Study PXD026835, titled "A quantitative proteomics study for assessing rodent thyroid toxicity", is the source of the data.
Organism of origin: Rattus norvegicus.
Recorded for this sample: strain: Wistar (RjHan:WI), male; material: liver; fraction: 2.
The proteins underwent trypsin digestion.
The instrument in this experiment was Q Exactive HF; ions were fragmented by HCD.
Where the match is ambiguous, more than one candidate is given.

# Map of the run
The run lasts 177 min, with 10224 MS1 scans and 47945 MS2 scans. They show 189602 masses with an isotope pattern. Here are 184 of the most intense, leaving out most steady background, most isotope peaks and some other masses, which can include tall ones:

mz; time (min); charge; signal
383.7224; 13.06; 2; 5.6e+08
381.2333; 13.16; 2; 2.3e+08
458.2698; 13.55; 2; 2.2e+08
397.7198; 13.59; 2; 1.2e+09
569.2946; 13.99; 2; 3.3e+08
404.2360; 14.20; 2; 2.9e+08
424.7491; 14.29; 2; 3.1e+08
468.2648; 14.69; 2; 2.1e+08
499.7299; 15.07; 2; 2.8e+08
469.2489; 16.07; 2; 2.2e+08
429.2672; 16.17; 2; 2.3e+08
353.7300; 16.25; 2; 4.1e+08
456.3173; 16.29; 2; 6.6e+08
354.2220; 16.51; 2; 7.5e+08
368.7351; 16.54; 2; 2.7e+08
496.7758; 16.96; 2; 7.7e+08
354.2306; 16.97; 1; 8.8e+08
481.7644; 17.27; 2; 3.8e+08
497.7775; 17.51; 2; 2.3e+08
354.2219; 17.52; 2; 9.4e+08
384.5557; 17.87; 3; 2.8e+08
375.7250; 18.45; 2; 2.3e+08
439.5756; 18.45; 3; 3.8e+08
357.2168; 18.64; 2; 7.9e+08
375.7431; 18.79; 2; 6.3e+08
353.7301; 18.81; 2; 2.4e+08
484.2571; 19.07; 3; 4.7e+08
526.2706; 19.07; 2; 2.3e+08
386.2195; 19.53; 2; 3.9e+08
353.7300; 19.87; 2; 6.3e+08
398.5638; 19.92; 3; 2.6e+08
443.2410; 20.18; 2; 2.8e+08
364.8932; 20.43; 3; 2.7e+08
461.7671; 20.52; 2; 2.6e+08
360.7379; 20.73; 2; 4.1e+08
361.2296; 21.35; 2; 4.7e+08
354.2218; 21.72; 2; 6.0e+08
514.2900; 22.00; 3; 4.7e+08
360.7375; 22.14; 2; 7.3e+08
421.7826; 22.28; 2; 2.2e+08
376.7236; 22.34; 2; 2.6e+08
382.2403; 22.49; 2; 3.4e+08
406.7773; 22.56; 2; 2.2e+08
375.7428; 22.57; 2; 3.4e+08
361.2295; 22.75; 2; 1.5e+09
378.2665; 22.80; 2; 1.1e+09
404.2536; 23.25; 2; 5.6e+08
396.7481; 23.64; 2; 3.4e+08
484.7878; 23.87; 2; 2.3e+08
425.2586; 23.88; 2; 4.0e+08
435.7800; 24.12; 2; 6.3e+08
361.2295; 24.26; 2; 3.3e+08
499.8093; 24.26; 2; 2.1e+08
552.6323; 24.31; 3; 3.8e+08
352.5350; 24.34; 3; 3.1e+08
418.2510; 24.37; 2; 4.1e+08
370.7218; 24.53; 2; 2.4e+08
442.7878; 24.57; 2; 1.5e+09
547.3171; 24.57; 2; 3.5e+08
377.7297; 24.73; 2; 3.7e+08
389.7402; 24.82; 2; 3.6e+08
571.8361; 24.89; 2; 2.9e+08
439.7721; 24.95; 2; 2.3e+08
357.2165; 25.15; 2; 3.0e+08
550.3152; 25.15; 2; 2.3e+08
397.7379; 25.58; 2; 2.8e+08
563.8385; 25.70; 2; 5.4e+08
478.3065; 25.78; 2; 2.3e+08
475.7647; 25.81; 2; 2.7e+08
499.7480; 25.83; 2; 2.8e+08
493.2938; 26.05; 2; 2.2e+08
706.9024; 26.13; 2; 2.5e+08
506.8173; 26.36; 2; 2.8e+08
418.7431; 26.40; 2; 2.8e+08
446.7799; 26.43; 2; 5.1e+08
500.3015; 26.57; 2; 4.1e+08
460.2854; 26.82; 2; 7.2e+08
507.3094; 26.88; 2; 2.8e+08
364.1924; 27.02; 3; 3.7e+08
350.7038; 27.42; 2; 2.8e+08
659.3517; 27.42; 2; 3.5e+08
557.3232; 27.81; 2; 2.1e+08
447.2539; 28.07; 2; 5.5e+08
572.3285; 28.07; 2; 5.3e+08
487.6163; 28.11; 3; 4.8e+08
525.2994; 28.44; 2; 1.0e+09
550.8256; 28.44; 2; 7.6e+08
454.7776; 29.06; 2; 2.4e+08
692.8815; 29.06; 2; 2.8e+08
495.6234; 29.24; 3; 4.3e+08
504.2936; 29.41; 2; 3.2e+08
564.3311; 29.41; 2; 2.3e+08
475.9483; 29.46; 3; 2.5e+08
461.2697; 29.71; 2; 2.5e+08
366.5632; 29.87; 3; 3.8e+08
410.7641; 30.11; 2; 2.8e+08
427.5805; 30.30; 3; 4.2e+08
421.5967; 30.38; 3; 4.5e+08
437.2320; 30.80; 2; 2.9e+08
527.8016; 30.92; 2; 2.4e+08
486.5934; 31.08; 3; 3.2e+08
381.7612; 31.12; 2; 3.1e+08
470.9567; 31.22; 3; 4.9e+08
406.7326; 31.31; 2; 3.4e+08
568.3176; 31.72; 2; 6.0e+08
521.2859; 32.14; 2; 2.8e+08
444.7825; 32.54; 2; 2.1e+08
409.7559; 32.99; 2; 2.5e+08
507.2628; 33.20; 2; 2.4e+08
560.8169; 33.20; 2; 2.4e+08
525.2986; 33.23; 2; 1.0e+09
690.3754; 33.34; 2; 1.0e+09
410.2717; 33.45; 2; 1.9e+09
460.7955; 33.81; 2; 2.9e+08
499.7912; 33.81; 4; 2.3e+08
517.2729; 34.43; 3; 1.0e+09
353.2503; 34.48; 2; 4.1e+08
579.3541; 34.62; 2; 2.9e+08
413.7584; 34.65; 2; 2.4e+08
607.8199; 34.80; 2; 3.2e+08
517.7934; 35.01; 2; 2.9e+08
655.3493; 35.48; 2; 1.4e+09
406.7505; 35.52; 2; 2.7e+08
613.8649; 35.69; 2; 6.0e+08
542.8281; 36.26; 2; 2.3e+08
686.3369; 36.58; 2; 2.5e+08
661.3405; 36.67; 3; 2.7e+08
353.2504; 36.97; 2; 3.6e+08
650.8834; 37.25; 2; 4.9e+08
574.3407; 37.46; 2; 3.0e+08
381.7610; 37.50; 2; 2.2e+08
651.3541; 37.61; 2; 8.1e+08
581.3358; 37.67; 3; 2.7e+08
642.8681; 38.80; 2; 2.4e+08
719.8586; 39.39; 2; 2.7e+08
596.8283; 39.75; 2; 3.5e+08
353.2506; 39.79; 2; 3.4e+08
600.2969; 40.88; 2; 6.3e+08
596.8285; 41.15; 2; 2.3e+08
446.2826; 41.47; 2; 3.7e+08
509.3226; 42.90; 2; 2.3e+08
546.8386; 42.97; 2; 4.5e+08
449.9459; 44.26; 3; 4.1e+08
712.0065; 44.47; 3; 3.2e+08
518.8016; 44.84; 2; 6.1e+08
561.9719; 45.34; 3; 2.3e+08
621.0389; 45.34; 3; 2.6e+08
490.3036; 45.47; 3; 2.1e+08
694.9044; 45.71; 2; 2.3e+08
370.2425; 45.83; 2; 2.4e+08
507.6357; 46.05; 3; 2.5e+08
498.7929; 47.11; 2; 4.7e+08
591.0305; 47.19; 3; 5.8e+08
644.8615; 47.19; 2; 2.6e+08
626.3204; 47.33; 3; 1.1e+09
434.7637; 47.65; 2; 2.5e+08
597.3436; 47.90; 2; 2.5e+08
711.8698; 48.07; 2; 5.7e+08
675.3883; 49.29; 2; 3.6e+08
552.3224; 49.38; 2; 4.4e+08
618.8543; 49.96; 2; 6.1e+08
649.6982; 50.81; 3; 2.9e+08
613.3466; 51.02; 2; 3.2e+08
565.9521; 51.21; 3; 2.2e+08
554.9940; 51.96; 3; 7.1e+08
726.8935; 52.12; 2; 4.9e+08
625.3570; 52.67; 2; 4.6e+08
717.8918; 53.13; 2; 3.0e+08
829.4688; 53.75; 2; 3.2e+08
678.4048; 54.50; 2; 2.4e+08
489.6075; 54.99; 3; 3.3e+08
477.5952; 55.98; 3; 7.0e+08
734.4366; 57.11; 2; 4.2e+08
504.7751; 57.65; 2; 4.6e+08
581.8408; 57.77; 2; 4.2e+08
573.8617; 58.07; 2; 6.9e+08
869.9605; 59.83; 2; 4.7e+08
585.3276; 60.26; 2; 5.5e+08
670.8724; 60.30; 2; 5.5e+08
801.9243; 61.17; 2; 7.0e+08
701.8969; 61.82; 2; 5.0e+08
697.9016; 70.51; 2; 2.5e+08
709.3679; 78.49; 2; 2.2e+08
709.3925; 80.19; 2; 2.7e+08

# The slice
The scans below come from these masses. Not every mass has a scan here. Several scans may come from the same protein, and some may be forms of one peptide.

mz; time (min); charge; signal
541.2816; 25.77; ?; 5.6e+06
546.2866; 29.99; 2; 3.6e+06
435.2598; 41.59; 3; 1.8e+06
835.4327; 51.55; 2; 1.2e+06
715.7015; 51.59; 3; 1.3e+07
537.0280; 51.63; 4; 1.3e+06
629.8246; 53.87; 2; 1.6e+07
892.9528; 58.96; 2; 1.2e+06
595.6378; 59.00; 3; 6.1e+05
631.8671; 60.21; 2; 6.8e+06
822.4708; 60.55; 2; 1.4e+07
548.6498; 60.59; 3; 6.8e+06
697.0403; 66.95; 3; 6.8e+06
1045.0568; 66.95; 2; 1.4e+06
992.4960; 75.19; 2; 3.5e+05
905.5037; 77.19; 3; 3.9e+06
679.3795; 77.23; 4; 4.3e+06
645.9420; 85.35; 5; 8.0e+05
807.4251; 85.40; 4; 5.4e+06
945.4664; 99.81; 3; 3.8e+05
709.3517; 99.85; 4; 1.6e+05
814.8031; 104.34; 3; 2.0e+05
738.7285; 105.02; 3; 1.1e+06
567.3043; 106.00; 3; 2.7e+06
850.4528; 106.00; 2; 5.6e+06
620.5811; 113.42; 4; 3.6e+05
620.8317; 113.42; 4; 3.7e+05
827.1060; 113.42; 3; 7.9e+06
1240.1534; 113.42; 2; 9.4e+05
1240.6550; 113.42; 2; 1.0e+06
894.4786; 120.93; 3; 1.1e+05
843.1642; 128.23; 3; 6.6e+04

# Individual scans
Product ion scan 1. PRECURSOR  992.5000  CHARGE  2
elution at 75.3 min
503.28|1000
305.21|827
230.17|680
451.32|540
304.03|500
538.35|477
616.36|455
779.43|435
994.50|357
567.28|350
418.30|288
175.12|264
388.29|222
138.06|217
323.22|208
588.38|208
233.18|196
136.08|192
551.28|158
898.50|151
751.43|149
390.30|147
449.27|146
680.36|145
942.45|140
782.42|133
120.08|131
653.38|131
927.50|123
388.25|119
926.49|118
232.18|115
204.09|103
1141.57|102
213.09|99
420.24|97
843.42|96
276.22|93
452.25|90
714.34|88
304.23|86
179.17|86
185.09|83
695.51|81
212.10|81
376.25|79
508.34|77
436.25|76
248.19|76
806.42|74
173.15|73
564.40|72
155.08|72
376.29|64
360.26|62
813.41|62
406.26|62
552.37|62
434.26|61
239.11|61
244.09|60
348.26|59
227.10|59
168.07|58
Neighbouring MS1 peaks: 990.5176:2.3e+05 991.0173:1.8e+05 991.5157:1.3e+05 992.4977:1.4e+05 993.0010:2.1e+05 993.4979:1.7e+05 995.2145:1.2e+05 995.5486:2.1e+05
Sequence: [TMTpro]-M[Oxidation]DIYFPDEDSK[TMTpro] [99%]
Protein: Kynurenine formamidase (Afmid, M0RC77)
Assigned peaks: 451.32: y1, 538.35: y2, 653.38: y3, 782.42: y4, 994.50: y6, 1141.57: y7, 452.25: b1, 567.28: b2, 680.36: b3, 843.42: b4, 503.28: b2-CH4SO, 616.36: b3-CH4SO, 779.43: b4-CH4SO, 926.49: b5-CH4SO, 120.08: imm(F), 136.08: imm(Y), 305.21: tag ion, 927.50: b5-CH4SO M+1

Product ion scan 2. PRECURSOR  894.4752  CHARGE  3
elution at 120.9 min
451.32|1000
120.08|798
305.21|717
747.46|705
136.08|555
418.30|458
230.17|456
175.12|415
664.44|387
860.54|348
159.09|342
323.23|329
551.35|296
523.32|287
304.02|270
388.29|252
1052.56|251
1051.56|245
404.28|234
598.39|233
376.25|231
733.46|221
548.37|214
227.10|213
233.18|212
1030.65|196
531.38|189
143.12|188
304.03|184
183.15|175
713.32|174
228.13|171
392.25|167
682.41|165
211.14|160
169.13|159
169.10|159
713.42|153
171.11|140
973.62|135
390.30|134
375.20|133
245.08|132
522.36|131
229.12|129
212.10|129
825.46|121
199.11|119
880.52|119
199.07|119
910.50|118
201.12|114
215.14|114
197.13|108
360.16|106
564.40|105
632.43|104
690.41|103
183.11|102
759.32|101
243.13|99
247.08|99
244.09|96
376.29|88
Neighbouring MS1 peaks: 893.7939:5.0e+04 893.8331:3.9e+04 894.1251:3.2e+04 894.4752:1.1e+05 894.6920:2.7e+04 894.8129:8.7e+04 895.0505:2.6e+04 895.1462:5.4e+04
Sequence: [TMTpro]-LLTDILGIEDYNGDMDFK[TMTpro] selected as M+1 [90%]
Assigned peaks: 451.32: y1, 598.39: y2, 713.42: y3, 418.30: b1, 531.38: b2, 632.43: b3, 747.46: b4, 860.54: b5, 973.62: b6, 1030.65: b7, 390.30: a1, 120.08: imm(F), 136.08: imm(Y), 305.21: tag ion

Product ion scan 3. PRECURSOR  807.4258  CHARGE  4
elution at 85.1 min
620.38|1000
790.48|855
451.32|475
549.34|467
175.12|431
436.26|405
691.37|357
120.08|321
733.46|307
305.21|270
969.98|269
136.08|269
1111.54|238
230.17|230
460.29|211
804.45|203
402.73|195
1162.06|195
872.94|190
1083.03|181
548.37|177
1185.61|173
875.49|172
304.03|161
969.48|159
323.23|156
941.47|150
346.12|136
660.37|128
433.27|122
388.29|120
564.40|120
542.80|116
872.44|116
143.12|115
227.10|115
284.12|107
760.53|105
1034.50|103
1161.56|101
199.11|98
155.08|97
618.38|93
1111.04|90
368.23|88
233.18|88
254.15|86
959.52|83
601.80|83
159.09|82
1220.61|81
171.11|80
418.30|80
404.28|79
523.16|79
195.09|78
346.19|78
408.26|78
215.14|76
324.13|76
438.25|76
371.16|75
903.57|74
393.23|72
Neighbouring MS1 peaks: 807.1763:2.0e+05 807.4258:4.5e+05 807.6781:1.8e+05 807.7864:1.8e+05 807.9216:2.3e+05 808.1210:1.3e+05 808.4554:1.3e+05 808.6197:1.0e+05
Sequence: [TMTpro]-MLALGITGPEGHELC[Carbamidomethyl]RPEAVEAEATLR selected as M+2 [99%]
Protein: Dihydropyrimidinase (Dpys, Q63150)
Assigned peaks: 175.12: y1, 460.29: y4, 660.37: y6, 959.52: y9, 1185.61: y11, 872.44: y15(2+), 969.48: y17(2+), 1111.04: y20(2+), 1161.56: y21(2+), 436.26: b1, 549.34: b2, 620.38: b3, 733.46: b4, 790.48: b5, 903.57: b6, 408.26: a1, 143.12: int. LG-CO, 155.08: int. GP, 171.11: int. LG, 195.09: int. GH, 199.11: int. PE-CO, 215.14: int. IT, 227.10: int. PE, 284.12: int. GPE, 324.13: int. EGH, 305.21: tag ion, 872.94: y15(2+) M+1, 969.98: y17(2+) M+1, 1111.54: y20(2+) M+1, 1162.06: y21(2+) M+1

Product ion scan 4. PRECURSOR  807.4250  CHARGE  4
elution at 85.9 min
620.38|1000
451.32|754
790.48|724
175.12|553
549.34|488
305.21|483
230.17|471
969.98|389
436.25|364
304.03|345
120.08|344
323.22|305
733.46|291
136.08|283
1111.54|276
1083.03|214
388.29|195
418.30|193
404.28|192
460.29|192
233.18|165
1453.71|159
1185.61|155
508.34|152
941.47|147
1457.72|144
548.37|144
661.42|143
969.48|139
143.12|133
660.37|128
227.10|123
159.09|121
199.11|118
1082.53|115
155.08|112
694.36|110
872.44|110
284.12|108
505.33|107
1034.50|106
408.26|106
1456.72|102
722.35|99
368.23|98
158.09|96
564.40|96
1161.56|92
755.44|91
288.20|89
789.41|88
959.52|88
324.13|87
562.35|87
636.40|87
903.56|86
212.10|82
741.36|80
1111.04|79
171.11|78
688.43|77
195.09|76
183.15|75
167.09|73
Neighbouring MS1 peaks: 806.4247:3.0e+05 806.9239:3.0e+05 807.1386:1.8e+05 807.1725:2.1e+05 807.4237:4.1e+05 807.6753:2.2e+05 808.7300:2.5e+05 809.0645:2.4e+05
Sequence: [TMTpro]-MLALGITGPEGHELC[Carbamidomethyl]RPEAVEAEATLR selected as M+2 [99%]
Protein: Dihydropyrimidinase (Dpys, Q63150)
Assigned peaks: 175.12: y1, 288.20: y2, 460.29: y4, 660.37: y6, 789.41: y7, 959.52: y9, 1185.61: y11, 872.44: y15(2+), 969.48: y17(2+), 1082.53: y19(2+), 1111.04: y20(2+), 1161.56: y21(2+), 436.25: b1, 549.34: b2, 620.38: b3, 733.46: b4, 790.48: b5, 903.56: b6, 158.09: y1-NH3, 408.26: a1, 284.12: int. GPE, 324.13: int. EGH, 305.21: tag ion, 969.98: y17(2+) M+1, 1083.03: y19(2+) M+1, 1111.54: y20(2+) M+1

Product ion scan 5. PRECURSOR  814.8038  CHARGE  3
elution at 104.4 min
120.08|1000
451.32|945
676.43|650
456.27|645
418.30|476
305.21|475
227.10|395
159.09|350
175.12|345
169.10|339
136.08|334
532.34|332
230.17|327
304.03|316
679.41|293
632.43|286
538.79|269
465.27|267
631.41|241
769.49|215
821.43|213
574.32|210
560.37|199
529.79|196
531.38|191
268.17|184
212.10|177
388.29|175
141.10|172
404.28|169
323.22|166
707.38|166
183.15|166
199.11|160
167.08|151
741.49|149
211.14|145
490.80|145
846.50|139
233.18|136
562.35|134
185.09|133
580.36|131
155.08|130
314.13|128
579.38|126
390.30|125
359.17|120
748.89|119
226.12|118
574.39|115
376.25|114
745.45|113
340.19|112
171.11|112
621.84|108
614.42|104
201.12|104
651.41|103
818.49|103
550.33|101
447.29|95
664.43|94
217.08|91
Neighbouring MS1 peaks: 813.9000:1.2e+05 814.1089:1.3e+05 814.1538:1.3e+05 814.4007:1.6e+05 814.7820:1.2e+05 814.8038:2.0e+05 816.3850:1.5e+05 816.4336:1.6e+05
Sequence: [TMTpro]-AALAGGTTM[Oxidation]IIDFAIPQK[TMTpro] [99%]
Protein: Dihydropyrimidinase (Dpys, Q63150)
Assigned peaks: 451.32: y1, 579.38: y2, 676.43: y3, 376.25: b1, 447.29: b2, 560.37: b3, 631.41: b4, 745.45: b6, 846.50: b7, 562.35: y2-NH3, 120.08: imm(F), 305.21: tag ion

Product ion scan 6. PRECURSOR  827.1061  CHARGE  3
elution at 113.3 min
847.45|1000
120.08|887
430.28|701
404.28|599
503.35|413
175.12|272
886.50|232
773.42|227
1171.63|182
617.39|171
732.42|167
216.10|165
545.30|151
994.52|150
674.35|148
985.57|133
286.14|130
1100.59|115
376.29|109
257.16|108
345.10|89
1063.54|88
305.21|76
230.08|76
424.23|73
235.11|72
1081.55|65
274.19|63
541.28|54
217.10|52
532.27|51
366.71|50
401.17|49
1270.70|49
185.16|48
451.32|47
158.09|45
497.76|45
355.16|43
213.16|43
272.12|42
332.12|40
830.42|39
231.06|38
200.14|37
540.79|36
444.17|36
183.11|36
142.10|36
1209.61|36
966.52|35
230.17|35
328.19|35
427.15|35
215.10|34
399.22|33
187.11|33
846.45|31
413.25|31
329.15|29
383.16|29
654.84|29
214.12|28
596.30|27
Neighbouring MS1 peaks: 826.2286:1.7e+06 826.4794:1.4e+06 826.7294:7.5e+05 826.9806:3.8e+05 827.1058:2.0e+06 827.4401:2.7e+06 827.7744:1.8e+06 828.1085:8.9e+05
Sequence: [TMTpro]-VVNDDFSQVADVLVEDGVVR [99%]
Protein: Dihydropyrimidinase (Dpys, Q63150)
Assigned peaks: 175.12: y1, 274.19: y2, 430.28: y4, 545.30: y5, 674.35: y6, 773.42: y7, 886.50: y8, 985.57: y9, 1100.59: y10, 1171.63: y11, 1270.70: y12, 404.28: b1, 503.35: b2, 617.39: b3, 732.42: b4, 847.45: b5, 994.52: b6, 1081.55: b7, 1209.61: b8, 158.09: y1-NH3, 257.16: y2-NH3, 413.25: y4-NH3, 830.42: b5-NH3, 1063.54: b7-H2O, 376.29: a1, 966.52: a6, 185.16: int. VL-CO, 187.11: int. DV-CO, 213.16: int. VL, 214.12: int. VN, 215.10: int. DV, 216.10: int. SQ, 217.10: int. FS-H2O, 230.08: int. ND, 231.06: int. DD, 235.11: int. FS, 272.12: int. DGV, 286.14: int. VAD, 328.19: int. DVL, 329.15: int. VND, 345.10: int. NDD, 399.22: int. ADVL, 401.17: int. VEDG, 444.17: int. VNDD, 120.08: imm(F), 305.21: tag ion

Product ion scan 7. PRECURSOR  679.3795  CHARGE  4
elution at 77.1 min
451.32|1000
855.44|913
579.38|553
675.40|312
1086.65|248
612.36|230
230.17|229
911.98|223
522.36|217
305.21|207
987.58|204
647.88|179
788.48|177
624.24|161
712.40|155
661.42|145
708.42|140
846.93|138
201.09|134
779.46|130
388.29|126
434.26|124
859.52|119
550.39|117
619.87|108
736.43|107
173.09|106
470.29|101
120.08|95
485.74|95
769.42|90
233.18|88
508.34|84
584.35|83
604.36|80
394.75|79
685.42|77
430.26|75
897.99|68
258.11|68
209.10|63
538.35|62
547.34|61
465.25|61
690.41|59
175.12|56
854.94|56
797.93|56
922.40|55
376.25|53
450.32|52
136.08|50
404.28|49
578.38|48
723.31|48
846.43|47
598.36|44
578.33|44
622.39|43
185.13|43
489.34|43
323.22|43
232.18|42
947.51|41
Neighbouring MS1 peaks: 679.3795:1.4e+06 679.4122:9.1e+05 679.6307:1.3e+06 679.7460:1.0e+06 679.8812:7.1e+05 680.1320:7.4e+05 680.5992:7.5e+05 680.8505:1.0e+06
Sequence: [TMTpro]-EIGAIAQVHAENGDLIAEGAK[TMTpro] [99%]
Protein: Dihydropyrimidinase (Dpys, Q63150)
Assigned peaks: 451.32: y1, 522.36: y2, 579.38: y3, 708.42: y4, 779.46: y5, 434.26: b1, 547.34: b2, 604.36: b3, 675.40: b4, 788.48: b5, 859.52: b6, 987.58: b7, 1086.65: b8, 612.36: b9(2+), 647.88: b10(2+), 712.40: b11(2+), 769.42: b12(2+), 797.93: b13(2+), 855.44: b14(2+), 911.98: b15(2+), 690.41: y4-H2O, 846.43: b14-H2O(2+), 846.93: b14-NH3(2+), 173.09: int. AE-CO, 185.13: int. AI, 201.09: int. AE, 209.10: int. HA, 258.11: int. AEG, 305.21: tag ion

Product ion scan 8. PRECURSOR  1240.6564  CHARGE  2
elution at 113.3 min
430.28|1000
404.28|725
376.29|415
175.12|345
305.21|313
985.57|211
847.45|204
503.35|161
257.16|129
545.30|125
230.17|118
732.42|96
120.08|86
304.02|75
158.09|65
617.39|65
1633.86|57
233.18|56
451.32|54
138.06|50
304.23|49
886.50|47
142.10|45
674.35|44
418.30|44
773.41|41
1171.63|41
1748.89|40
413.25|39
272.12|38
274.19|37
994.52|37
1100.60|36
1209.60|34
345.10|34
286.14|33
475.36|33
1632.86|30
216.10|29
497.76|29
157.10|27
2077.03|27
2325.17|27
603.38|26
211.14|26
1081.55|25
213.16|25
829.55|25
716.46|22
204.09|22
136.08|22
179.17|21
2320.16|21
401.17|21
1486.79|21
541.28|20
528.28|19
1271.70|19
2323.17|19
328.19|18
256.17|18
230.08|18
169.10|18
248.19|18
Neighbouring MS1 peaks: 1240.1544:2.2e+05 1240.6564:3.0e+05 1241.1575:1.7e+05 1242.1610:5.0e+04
Sequence: [TMTpro]-VVNDDFSQVADVLVEDGVVR selected as M+1 [99%]
Protein: Dihydropyrimidinase (Dpys, Q63150)
Assigned peaks: 175.12: y1, 274.19: y2, 430.28: y4, 545.30: y5, 674.35: y6, 773.41: y7, 886.50: y8, 985.57: y9, 1100.60: y10, 1171.63: y11, 1632.86: y15, 404.28: b1, 503.35: b2, 617.39: b3, 732.42: b4, 847.45: b5, 994.52: b6, 1081.55: b7, 1209.60: b8, 158.09: y1-NH3, 257.16: y2-NH3, 413.25: y4-NH3, 528.28: y5-NH3, 376.29: a1, 475.36: a2, 157.10: int. GV, 213.16: int. VL, 216.10: int. SQ, 230.08: int. ND, 256.17: int. GVV, 272.12: int. DGV, 286.14: int. VAD, 328.19: int. DVL, 345.10: int. NDD, 401.17: int. VEDG, 120.08: imm(F), 305.21: tag ion, 1633.86: y15 M+1

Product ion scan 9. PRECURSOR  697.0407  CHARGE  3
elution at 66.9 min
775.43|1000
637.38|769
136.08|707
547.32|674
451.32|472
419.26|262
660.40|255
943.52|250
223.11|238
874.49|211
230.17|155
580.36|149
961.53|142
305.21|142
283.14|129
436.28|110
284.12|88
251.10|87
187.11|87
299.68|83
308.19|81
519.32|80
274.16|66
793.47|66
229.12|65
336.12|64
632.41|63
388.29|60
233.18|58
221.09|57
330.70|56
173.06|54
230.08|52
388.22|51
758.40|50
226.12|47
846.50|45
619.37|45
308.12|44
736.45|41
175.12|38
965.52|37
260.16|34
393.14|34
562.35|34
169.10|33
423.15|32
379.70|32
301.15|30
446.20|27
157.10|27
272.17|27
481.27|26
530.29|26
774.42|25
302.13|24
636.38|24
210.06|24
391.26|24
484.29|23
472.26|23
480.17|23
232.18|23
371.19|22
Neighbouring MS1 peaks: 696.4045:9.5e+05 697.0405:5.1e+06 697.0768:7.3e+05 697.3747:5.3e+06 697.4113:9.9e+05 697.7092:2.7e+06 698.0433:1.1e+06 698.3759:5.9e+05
Sequence: [TMTpro]-NQLDVSYGDGVGEK[TMTpro] [99%]
Protein: Kynurenine formamidase (Afmid, M0RC77)
Assigned peaks: 451.32: y1, 580.36: y2, 637.38: y3, 736.45: y4, 793.47: y5, 965.52: y7, 419.26: b1, 547.32: b2, 660.40: b3, 775.43: b4, 874.49: b5, 961.53: b6, 562.35: y2-H2O, 619.37: y3-H2O, 530.29: b2-NH3, 758.40: b4-NH3, 943.52: b6-H2O, 391.26: a1, 519.32: a2, 632.41: a3, 846.50: a5, 157.10: int. GV, 169.10: int. VS-H2O, 173.06: int. GD, 187.11: int. VS, 221.09: int. YG, 223.11: int. SY-CO, 229.12: int. LD, 230.08: int. GDG, 251.10: int. SY, 284.12: int. DVS-H2O, 302.13: int. DVS, 308.12: int. SYG, 336.12: int. YGD, 393.14: int. YGDG, 423.15: int. SYGD, 136.08: imm(Y), 305.21: tag ion

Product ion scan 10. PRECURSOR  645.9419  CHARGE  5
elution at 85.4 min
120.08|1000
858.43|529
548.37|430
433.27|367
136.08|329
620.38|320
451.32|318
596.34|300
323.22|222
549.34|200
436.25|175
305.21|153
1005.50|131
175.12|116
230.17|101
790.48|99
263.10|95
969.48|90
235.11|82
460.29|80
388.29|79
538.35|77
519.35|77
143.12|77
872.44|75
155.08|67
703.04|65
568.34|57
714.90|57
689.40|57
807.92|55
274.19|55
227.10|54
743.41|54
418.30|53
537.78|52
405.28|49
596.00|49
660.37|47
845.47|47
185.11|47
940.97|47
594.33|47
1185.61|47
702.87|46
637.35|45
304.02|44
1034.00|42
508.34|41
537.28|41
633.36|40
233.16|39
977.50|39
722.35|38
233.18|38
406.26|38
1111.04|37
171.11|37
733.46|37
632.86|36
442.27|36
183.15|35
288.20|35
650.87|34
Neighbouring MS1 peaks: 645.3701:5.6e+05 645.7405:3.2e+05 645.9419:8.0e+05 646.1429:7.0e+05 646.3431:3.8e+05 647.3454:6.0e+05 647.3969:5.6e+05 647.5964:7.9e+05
Sequence: [TMTpro]-MLALGITGPEGHELC[Carbamidomethyl]RPEAVEAEATLR selected as M+1 [99%]
Protein: Dihydropyrimidinase (Dpys, Q63150)
Assigned peaks: 175.12: y1, 288.20: y2, 460.29: y4, 660.37: y6, 1185.61: y11, 807.92: y14(2+), 872.44: y15(2+), 940.97: y16(2+), 969.48: y17(2+), 1034.00: y18(2+), 1111.04: y20(2+), 436.25: b1, 549.34: b2, 620.38: b3, 733.46: b4, 790.48: b5, 442.27: y4-H2O, 305.21: tag ion

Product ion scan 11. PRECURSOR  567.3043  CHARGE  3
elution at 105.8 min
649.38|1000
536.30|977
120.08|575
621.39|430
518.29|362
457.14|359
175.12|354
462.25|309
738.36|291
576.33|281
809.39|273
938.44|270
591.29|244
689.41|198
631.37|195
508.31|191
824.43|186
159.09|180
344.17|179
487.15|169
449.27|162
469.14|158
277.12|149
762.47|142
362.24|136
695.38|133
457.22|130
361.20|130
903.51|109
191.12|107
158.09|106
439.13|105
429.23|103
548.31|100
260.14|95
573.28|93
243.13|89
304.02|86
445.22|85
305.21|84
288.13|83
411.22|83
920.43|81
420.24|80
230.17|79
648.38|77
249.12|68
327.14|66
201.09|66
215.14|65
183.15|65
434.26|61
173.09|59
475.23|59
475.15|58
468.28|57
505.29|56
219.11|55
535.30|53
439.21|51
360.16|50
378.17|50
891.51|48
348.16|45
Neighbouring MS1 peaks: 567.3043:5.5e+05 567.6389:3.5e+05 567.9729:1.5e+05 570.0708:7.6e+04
Sequence: [TMTpro]-GSSLIEAFETWR [99%]
Protein: Dihydropyrimidinase (Dpys, Q63150)
Assigned peaks: 175.12: y1, 361.20: y2, 462.25: y3, 591.29: y4, 738.36: y5, 809.39: y6, 938.44: y7, 362.24: b1, 449.27: b2, 536.30: b3, 649.38: b4, 762.47: b5, 891.51: b6, 158.09: y1-NH3, 344.17: y2-NH3, 445.22: y3-NH3, 573.28: y4-H2O, 920.43: y7-H2O, 518.29: b3-H2O, 631.37: b4-H2O, 508.31: a3, 621.39: a4, 173.09: int. EA-CO, 191.12: int. AF-CO, 201.09: int. EA, 215.14: int. IE-CO, 219.11: int. AF, 243.13: int. IE, 249.12: int. FE-CO, 260.14: int. TW-CO, 277.12: int. FE, 288.13: int. TW, 348.16: int. EAF, 360.16: int. FET-H2O, 378.17: int. FET, 120.08: imm(F), 159.09: imm(W), 305.21: tag ion

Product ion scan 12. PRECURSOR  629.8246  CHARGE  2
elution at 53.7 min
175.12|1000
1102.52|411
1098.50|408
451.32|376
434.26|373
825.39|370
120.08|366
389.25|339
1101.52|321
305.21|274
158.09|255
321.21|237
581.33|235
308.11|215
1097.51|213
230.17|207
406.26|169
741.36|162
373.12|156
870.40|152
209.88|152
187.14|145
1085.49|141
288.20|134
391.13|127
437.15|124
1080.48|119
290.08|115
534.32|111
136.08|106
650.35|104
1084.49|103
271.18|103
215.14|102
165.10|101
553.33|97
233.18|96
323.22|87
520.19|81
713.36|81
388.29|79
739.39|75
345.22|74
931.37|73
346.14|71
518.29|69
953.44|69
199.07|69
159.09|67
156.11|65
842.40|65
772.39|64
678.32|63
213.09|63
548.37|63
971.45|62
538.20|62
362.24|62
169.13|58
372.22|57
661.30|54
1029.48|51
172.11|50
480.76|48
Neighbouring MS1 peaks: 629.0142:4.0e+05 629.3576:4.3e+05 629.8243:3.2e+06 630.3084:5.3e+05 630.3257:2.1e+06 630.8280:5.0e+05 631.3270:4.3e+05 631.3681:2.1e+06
Sequence: [TMTpro]-EFC[Carbamidomethyl]ETLR [99%]
Protein: Kynurenine formamidase (Afmid, M0RC77)
Assigned peaks: 175.12: y1, 288.20: y2, 389.25: y3, 518.29: y4, 678.32: y5, 825.39: y6, 434.26: b1, 581.33: b2, 741.36: b3, 870.40: b4, 971.45: b5, 158.09: y1-NH3, 271.18: y2-NH3, 372.22: y3-NH3, 661.30: y5-NH3, 953.44: b5-H2O, 406.26: a1, 553.33: a2, 713.36: a3, 842.40: a4, 187.14: int. TL-CO, 215.14: int. TL, 290.08: int. C[Carbamidomethyl]E, 308.11: int. FC[Carbamidomethyl], 373.12: int. C[Carbamidomethyl]ET-H2O, 391.13: int. C[Carbamidomethyl]ET, 437.15: int. FC[Carbamidomethyl]E, 538.20: int. FC[Carbamidomethyl]ET, 120.08: imm(F), 305.21: tag ion

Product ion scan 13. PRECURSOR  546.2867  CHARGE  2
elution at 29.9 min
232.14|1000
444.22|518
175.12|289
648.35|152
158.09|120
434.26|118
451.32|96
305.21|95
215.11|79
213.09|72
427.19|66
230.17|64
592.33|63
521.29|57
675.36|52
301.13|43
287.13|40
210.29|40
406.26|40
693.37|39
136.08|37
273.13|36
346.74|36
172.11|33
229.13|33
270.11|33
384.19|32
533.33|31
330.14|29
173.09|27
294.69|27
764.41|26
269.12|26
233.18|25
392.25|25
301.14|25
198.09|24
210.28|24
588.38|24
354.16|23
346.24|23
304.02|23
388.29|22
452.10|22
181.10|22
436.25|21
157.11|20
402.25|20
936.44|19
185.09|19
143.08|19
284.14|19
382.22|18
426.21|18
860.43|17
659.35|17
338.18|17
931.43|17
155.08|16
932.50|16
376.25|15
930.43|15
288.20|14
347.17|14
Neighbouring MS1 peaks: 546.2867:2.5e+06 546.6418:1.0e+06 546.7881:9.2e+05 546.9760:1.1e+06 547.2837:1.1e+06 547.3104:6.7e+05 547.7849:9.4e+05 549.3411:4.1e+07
Sequence: [TMTpro]-EVDPDGR [99%]
Protein: Dynamin-1-like protein (Dnm1l, O35303)
Assigned peaks: 175.12: y1, 232.14: y2, 347.17: y3, 444.22: y4, 434.26: b1, 533.33: b2, 648.35: b3, 860.43: b5, 157.11: y1-H2O, 158.09: y1-NH3, 215.11: y2-NH3, 330.14: y3-NH3, 426.21: y4-H2O, 427.19: y4-NH3, 406.26: a1, 185.09: int. DP-CO, 213.09: int. DP, 270.11: int. PDG, 305.21: tag ion

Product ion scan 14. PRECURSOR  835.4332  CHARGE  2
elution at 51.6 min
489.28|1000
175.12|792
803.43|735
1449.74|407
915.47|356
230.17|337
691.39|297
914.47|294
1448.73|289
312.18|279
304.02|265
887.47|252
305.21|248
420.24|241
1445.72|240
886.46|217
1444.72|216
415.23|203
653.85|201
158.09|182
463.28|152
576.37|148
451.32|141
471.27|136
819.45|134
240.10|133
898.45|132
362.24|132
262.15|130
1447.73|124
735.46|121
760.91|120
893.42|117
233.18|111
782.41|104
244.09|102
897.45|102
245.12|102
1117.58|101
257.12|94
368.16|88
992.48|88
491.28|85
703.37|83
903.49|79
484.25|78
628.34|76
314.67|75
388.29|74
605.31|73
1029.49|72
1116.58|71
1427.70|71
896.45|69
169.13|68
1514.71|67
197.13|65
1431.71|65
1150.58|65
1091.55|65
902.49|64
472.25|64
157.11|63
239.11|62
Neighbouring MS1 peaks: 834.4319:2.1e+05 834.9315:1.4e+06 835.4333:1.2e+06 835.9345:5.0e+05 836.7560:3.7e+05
Sequence: [TMTpro]-GTLDQM[Oxidation]VDQVSR selected as M+1 [99%]
Protein: Kynurenine formamidase (Afmid, M0RC77)
Assigned peaks: 175.12: y1, 262.15: y2, 489.28: y4, 703.37: y6, 362.24: b1, 463.28: b2, 576.37: b3, 691.39: b4, 819.45: b5, 157.11: y1-H2O, 158.09: y1-NH3, 245.12: y2-NH3, 471.27: y4-H2O, 472.25: y4-NH3, 914.47: y8-CH4SO, 1029.49: y9-CH4SO, 902.49: b6-CH4SO, 1116.58: b8-CH4SO, 305.21: tag ion, 903.49: b6-CH4SO M+1, 915.47: y8-CH4SO M+1, 1117.58: b8-CH4SO M+1

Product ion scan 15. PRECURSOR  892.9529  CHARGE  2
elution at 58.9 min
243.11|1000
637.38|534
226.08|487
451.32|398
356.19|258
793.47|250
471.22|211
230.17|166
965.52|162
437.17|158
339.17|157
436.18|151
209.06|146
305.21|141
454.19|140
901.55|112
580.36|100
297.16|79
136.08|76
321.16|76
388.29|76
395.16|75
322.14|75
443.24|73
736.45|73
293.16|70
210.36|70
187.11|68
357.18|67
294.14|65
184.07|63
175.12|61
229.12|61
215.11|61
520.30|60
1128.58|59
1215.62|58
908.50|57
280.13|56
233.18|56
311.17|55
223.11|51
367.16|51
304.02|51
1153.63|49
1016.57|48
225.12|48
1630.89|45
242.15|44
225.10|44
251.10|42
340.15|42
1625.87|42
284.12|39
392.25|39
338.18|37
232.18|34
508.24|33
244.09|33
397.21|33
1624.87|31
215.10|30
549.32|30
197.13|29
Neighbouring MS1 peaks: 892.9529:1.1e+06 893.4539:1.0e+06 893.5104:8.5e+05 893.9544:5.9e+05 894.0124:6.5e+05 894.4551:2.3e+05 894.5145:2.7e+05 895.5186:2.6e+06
Compared with scan 9, this peptide measures about 304.21 Da lighter. The peaks in common include that scan's y1, y2, y3, y4, y5 and y7. Shifted by that mass: that scan's b2 to 243.11, b3 to 356.19, b4 to 471.22.
Sequence: NQLDVSYGDGVGEK[TMTpro] [99%]
Protein: Kynurenine formamidase (Afmid, M0RC77)
Assigned peaks: 451.32: y1, 580.36: y2, 637.38: y3, 736.45: y4, 793.47: y5, 908.50: y6, 965.52: y7, 1128.58: y8, 1215.62: y9, 243.11: b2, 356.19: b3, 471.22: b4, 225.10: b2-H2O, 226.08: b2-NH3, 338.18: b3-H2O, 339.17: b3-NH3, 454.19: b4-NH3, 215.11: a2, 187.11: int. VS, 215.10: int. DV, 223.11: int. SY-CO, 229.12: int. LD, 242.15: int. QL, 251.10: int. SY, 357.18: int. QLD, 136.08: imm(Y), 305.21: tag ion

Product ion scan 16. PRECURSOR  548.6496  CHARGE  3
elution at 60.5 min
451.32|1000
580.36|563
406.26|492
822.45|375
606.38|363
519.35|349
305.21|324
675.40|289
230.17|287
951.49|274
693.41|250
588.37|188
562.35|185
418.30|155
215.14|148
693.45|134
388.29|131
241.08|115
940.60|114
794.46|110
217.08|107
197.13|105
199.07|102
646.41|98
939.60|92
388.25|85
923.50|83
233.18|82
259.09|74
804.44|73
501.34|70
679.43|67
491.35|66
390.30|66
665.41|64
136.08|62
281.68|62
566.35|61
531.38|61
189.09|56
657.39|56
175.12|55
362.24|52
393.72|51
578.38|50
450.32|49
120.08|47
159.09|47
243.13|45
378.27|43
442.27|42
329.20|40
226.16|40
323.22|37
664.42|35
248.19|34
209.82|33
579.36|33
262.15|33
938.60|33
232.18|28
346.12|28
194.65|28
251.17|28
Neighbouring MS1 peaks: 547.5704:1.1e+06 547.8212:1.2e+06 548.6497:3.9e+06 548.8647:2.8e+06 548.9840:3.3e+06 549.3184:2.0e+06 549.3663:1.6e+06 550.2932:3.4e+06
Sequence: [TMTpro]-TLSSEELEK[TMTpro] [99%]
Protein: Kynurenine formamidase (Afmid, M0RC77)
Assigned peaks: 451.32: y1, 226.16: y1(2+), 580.36: y2, 693.45: y3, 406.26: b1, 519.35: b2, 606.38: b3, 693.41: b4, 822.45: b5, 951.49: b6, 562.35: y2-H2O, 281.68: y2-H2O(2+), 501.34: b2-H2O, 588.37: b3-H2O, 675.40: b4-H2O, 804.44: b5-H2O, 378.27: a1, 491.35: a2, 578.38: a3, 665.41: a4, 794.46: a5, 923.50: a6, 189.09: int. SE-CO, 199.07: int. SE-H2O, 215.14: int. EL-CO, 217.08: int. SE, 241.08: int. EE-H2O, 243.13: int. EL, 259.09: int. EE, 346.12: int. SEE, 305.21: tag ion

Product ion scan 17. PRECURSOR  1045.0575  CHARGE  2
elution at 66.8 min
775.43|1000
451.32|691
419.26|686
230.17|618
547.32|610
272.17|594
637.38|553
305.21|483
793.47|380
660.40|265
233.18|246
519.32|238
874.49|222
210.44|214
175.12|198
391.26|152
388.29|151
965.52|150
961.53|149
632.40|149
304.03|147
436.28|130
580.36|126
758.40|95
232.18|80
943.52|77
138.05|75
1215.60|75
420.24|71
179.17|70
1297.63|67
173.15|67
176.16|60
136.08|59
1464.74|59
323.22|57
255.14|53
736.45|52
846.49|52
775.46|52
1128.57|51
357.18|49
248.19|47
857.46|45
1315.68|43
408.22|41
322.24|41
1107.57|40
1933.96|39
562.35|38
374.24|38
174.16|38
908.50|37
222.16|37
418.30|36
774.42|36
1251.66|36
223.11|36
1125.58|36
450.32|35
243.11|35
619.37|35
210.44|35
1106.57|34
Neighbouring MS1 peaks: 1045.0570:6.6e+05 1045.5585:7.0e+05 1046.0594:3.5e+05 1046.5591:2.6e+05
The same neutral mass as scan 9, in a different charge state and at about the same time. The peaks in common include scan 9's b5, b6, y1, y2, y3, y4, y5 and y7.
Sequence: [TMTpro]-NQLDVSYGDGVGEK[TMTpro] [99%]
Protein: Kynurenine formamidase (Afmid, M0RC77)
Assigned peaks: 451.32: y1, 580.36: y2, 637.38: y3, 736.45: y4, 793.47: y5, 908.50: y6, 965.52: y7, 419.26: b1, 547.32: b2, 660.40: b3, 775.43: b4, 874.49: b5, 961.53: b6, 562.35: y2-H2O, 619.37: y3-H2O, 775.46: y5-H2O, 758.40: b4-NH3, 857.46: b5-NH3, 943.52: b6-H2O, 1106.57: b7-H2O, 391.26: a1, 519.32: a2, 632.40: a3, 357.18: int. QLD, 136.08: imm(Y), 305.21: tag ion, 1107.57: b7-H2O M+1

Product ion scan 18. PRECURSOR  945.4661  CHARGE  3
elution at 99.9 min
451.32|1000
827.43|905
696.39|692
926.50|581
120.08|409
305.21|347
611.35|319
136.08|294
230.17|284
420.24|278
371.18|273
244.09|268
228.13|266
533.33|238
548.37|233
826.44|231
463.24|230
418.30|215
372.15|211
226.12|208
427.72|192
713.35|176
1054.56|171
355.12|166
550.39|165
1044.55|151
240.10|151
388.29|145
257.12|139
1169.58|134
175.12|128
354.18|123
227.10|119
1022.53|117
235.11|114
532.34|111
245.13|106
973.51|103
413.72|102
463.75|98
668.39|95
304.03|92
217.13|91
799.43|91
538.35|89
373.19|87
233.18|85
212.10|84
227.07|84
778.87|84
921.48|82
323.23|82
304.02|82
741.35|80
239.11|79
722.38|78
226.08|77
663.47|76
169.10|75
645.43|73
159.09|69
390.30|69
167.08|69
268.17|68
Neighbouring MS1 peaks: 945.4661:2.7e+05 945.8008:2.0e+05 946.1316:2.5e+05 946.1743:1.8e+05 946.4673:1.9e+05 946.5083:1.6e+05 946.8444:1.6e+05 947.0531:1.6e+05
Sequence: [TMTpro]-DLYMVQDQQMYAAFSQC[Carbamidomethyl]K[TMTpro] [99%]
Protein: Dihydropyrimidinase (Dpys, Q63150)
Assigned peaks: 451.32: y1, 611.35: y2, 826.44: y4, 413.72: y4(2+), 973.51: y5, 1044.55: y6, 420.24: b1, 533.33: b2, 696.39: b3, 827.43: b4, 926.50: b5, 1054.56: b6, 1169.58: b7, 722.38: y3-NH3, 668.39: a3, 799.43: a4, 228.13: int. VQ, 235.11: int. YA, 244.09: int. QD, 257.12: int. QQ, 372.15: int. QDQ, 120.08: imm(F), 136.08: imm(Y), 305.21: tag ion

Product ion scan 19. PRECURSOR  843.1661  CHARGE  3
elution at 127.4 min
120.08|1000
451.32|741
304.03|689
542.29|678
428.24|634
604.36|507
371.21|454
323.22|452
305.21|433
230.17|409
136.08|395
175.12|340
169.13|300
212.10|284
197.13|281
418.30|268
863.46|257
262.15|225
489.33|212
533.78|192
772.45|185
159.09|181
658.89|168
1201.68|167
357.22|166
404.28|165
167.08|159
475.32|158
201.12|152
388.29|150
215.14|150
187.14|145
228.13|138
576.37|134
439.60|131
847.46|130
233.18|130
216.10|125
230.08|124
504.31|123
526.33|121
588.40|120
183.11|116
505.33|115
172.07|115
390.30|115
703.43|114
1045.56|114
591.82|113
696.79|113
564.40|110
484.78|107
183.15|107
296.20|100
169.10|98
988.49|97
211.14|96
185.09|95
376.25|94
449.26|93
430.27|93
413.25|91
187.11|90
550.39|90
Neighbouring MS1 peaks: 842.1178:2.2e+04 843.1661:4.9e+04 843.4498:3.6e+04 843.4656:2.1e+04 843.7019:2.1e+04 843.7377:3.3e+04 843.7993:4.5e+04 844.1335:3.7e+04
Sequence: not identified

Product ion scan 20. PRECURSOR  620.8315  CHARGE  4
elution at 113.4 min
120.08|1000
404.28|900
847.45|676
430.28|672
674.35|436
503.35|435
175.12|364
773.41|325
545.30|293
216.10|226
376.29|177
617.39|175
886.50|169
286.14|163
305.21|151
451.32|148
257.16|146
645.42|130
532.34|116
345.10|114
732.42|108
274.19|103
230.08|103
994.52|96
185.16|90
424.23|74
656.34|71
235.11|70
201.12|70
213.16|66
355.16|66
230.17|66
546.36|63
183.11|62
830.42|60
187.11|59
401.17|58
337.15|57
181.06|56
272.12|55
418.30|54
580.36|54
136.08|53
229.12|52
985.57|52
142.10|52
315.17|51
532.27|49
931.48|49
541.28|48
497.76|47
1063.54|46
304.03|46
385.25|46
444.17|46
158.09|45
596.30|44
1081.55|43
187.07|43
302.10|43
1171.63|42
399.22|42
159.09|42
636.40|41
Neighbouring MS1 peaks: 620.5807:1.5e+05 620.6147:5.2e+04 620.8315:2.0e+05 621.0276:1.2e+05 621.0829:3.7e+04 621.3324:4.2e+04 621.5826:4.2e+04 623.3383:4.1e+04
Sequence: [TMTpro]-VVNDDFSQVADVLVEDGVVR selected as M+1 [99%]
Protein: Dihydropyrimidinase (Dpys, Q63150)
Assigned peaks: 175.12: y1, 274.19: y2, 430.28: y4, 545.30: y5, 674.35: y6, 773.41: y7, 886.50: y8, 985.57: y9, 1171.63: y11, 404.28: b1, 503.35: b2, 617.39: b3, 732.42: b4, 847.45: b5, 994.52: b6, 1081.55: b7, 158.09: y1-NH3, 257.16: y2-NH3, 656.34: y6-H2O, 830.42: b5-NH3, 1063.54: b7-H2O, 376.29: a1, 185.16: int. VL-CO, 187.07: int. AD, 201.12: int. VE-CO, 213.16: int. VL, 216.10: int. SQ, 229.12: int. VE, 230.08: int. ND, 235.11: int. FS, 272.12: int. DGV, 286.14: int. VAD, 302.10: int. EDG, 315.17: int. SQV, 345.10: int. NDD, 399.22: int. ADVL, 401.17: int. VEDG, 444.17: int. VNDD, 120.08: imm(F), 305.21: tag ion

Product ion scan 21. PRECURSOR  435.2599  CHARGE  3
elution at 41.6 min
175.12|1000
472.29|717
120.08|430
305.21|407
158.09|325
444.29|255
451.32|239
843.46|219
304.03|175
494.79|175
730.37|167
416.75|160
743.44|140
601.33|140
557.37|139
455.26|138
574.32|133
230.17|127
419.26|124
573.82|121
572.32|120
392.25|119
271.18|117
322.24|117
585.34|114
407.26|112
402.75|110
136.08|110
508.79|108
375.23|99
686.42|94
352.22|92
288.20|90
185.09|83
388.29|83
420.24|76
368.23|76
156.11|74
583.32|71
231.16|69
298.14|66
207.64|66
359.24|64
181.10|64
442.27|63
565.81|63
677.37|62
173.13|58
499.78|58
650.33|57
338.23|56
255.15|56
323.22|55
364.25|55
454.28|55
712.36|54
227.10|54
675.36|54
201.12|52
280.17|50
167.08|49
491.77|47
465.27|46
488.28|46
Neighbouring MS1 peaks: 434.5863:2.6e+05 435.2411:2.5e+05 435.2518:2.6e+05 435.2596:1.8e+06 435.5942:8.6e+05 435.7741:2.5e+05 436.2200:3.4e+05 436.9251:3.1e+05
Sequence: [TMTpro]-RLEEPSLR [99%]
Protein: Dynamin-1-like protein (Dnm1l, O35303)
Assigned peaks: 175.12: y1, 288.20: y2, 375.23: y3, 472.29: y4, 601.33: y5, 730.37: y6, 843.46: y7, 231.16: b1(2+), 352.22: b3(2+), 416.75: b4(2+), 465.27: b5(2+), 508.79: b6(2+), 158.09: y1-NH3, 271.18: y2-NH3, 454.28: y4-H2O, 455.26: y4-NH3, 583.32: y5-H2O, 712.36: y6-H2O, 557.37: b2-NH3, 686.42: b3-NH3, 499.78: b6-H2O(2+), 167.08: int. PS-H2O, 173.13: int. SL-CO, 185.09: int. PS, 201.12: int. SL, 227.10: int. EP, 305.21: tag ion

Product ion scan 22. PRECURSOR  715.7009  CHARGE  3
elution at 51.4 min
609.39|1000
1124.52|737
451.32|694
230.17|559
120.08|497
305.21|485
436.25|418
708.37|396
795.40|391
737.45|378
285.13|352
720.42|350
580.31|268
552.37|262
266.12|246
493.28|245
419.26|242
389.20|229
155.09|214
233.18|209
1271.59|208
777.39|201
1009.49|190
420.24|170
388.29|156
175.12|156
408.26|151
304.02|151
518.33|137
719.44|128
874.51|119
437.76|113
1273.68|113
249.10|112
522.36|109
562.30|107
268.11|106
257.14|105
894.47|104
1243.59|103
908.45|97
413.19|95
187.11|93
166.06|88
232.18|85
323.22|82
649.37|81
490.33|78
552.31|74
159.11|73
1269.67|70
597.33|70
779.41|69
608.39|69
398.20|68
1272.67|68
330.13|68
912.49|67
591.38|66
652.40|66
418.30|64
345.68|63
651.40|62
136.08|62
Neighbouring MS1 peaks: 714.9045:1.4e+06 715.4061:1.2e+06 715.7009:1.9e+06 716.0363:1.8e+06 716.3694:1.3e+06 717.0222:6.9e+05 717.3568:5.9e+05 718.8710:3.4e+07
Sequence: [TMTpro]-MGSQSVDDFHQGTK[TMTpro] [99%]
Protein: Dihydropyrimidinase (Dpys, Q63150)
Assigned peaks: 451.32: y1, 552.37: y2, 609.39: y3, 737.45: y4, 874.51: y5, 437.76: y5(2+), 436.25: b1, 493.28: b2, 580.31: b3, 708.37: b4, 795.40: b5, 894.47: b6, 1009.49: b7, 1124.52: b8, 1271.59: b9, 591.38: y3-H2O, 719.44: y4-H2O, 720.42: y4-NH3, 562.30: b3-H2O, 777.39: b5-H2O, 408.26: a1, 552.31: a3, 1243.59: a9, 159.11: int. SV-CO, 187.11: int. SV, 257.14: int. FH-CO, 266.12: int. HQ, 285.13: int. FH, 330.13: int. VDD, 413.19: int. FHQ, 120.08: imm(F), 305.21: tag ion

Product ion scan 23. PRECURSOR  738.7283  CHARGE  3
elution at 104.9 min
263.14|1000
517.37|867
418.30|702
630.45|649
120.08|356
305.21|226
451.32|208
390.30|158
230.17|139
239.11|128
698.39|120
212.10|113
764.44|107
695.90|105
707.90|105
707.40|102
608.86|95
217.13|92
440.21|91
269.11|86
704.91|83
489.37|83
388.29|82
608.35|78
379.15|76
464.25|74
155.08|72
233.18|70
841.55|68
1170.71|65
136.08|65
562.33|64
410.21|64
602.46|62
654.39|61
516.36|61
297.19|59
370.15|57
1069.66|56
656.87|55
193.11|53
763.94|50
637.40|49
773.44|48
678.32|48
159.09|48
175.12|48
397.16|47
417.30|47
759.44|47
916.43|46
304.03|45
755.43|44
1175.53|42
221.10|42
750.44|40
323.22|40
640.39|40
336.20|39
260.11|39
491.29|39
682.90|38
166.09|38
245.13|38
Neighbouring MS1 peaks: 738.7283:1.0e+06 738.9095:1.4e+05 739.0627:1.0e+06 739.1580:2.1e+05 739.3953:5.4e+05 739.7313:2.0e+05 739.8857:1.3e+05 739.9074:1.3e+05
Sequence: [TMTpro]-LVLPGGIDTHTHMQFPF [99%]
Protein: Dihydropyrimidinase (Dpys, Q63150)
Assigned peaks: 166.09: y1, 263.14: y2, 410.21: y3, 418.30: b1, 517.37: b2, 630.45: b3, 841.55: b6, 1069.66: b8, 1170.71: b9, 654.39: b10(2+), 704.91: b11(2+), 773.44: b12(2+), 245.13: y2-H2O, 695.90: b11-H2O(2+), 764.44: b12-H2O(2+), 390.30: a1, 489.37: a2, 602.46: a3, 155.08: int. PG, 212.10: int. PGG, 221.10: int. TH-H2O, 239.11: int. TH, 260.11: int. MQ, 269.11: int. HM, 370.15: int. THM, 397.16: int. HMQ, 440.21: int. PGGID, 120.08: imm(F), 305.21: tag ion

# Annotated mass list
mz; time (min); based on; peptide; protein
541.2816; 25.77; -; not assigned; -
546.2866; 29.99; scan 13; [TMTpro]-EVDPDGR; Dnm1l
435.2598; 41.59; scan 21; [TMTpro]-RLEEPSLR; Dnm1l
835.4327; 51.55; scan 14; [TMTpro]-GTLDQM[Oxidation]VDQVSR selected as M+1; Afmid
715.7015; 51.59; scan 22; [TMTpro]-MGSQSVDDFHQGTK[TMTpro]; Dpys
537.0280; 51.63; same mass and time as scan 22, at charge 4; [TMTpro]-MGSQSVDDFHQGTK[TMTpro]; Dpys
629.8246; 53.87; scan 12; [TMTpro]-EFC[Carbamidomethyl]ETLR; Afmid
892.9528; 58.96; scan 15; NQLDVSYGDGVGEK[TMTpro]; Afmid
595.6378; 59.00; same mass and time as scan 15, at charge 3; NQLDVSYGDGVGEK[TMTpro]; Afmid
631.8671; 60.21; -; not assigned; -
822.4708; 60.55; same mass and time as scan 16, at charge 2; [TMTpro]-TLSSEELEK[TMTpro]; Afmid
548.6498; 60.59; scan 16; [TMTpro]-TLSSEELEK[TMTpro]; Afmid
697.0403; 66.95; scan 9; [TMTpro]-NQLDVSYGDGVGEK[TMTpro]; Afmid
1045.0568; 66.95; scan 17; [TMTpro]-NQLDVSYGDGVGEK[TMTpro]; Afmid
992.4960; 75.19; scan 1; [TMTpro]-M[Oxidation]DIYFPDEDSK[TMTpro]; Afmid
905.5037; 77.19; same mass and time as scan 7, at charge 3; [TMTpro]-EIGAIAQVHAENGDLIAEGAK[TMTpro]; Dpys
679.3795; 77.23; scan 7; [TMTpro]-EIGAIAQVHAENGDLIAEGAK[TMTpro]; Dpys
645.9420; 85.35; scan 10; [TMTpro]-MLALGITGPEGHELC[Carbamidomethyl]RPEAVEAEATLR selected as M+1; Dpys
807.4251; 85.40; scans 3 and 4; [TMTpro]-MLALGITGPEGHELC[Carbamidomethyl]RPEAVEAEATLR selected as M+2; Dpys
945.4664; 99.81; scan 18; [TMTpro]-DLYMVQDQQMYAAFSQC[Carbamidomethyl]K[TMTpro]; Dpys
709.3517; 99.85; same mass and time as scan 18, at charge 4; [TMTpro]-DLYMVQDQQMYAAFSQC[Carbamidomethyl]K[TMTpro]; Dpys
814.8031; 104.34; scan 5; [TMTpro]-AALAGGTTM[Oxidation]IIDFAIPQK[TMTpro]; Dpys
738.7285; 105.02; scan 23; [TMTpro]-LVLPGGIDTHTHMQFPF; Dpys
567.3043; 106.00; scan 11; [TMTpro]-GSSLIEAFETWR; Dpys
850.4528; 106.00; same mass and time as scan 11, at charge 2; [TMTpro]-GSSLIEAFETWR; Dpys
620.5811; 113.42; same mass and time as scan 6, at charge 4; [TMTpro]-VVNDDFSQVADVLVEDGVVR; Dpys
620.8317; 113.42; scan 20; [TMTpro]-VVNDDFSQVADVLVEDGVVR selected as M+1; Dpys
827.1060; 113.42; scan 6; [TMTpro]-VVNDDFSQVADVLVEDGVVR; Dpys
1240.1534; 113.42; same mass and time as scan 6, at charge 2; [TMTpro]-VVNDDFSQVADVLVEDGVVR; Dpys
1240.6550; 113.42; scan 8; [TMTpro]-VVNDDFSQVADVLVEDGVVR selected as M+1; Dpys
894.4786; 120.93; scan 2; [TMTpro]-LLTDILGIEDYNGDMDFK[TMTpro] selected as M+1; -
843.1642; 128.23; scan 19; not assigned; -

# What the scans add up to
- Scans 1, 9, 12, 14, 15, 16 and 17: 5 peptides of Kynurenine formamidase (Afmid, M0RC77). These scans cover residues 16-24, 61-85, 131-142 and 258-264 of its 306 residues.
- Scans 3, 4, 5, 6, 7, 8, 10, 11, 18, 20, 22 and 23: 8 peptides of Dihydropyrimidinase (Dpys, Q63150). These scans cover residues 14-33, 58-118, 166-204 and 206-232 of its 519 residues.
- Scans 13 and 21: 2 peptides of Dynamin-1-like protein (Dnm1l, O35303). These scans cover residues 215-221 and 436-443 of its 755 residues.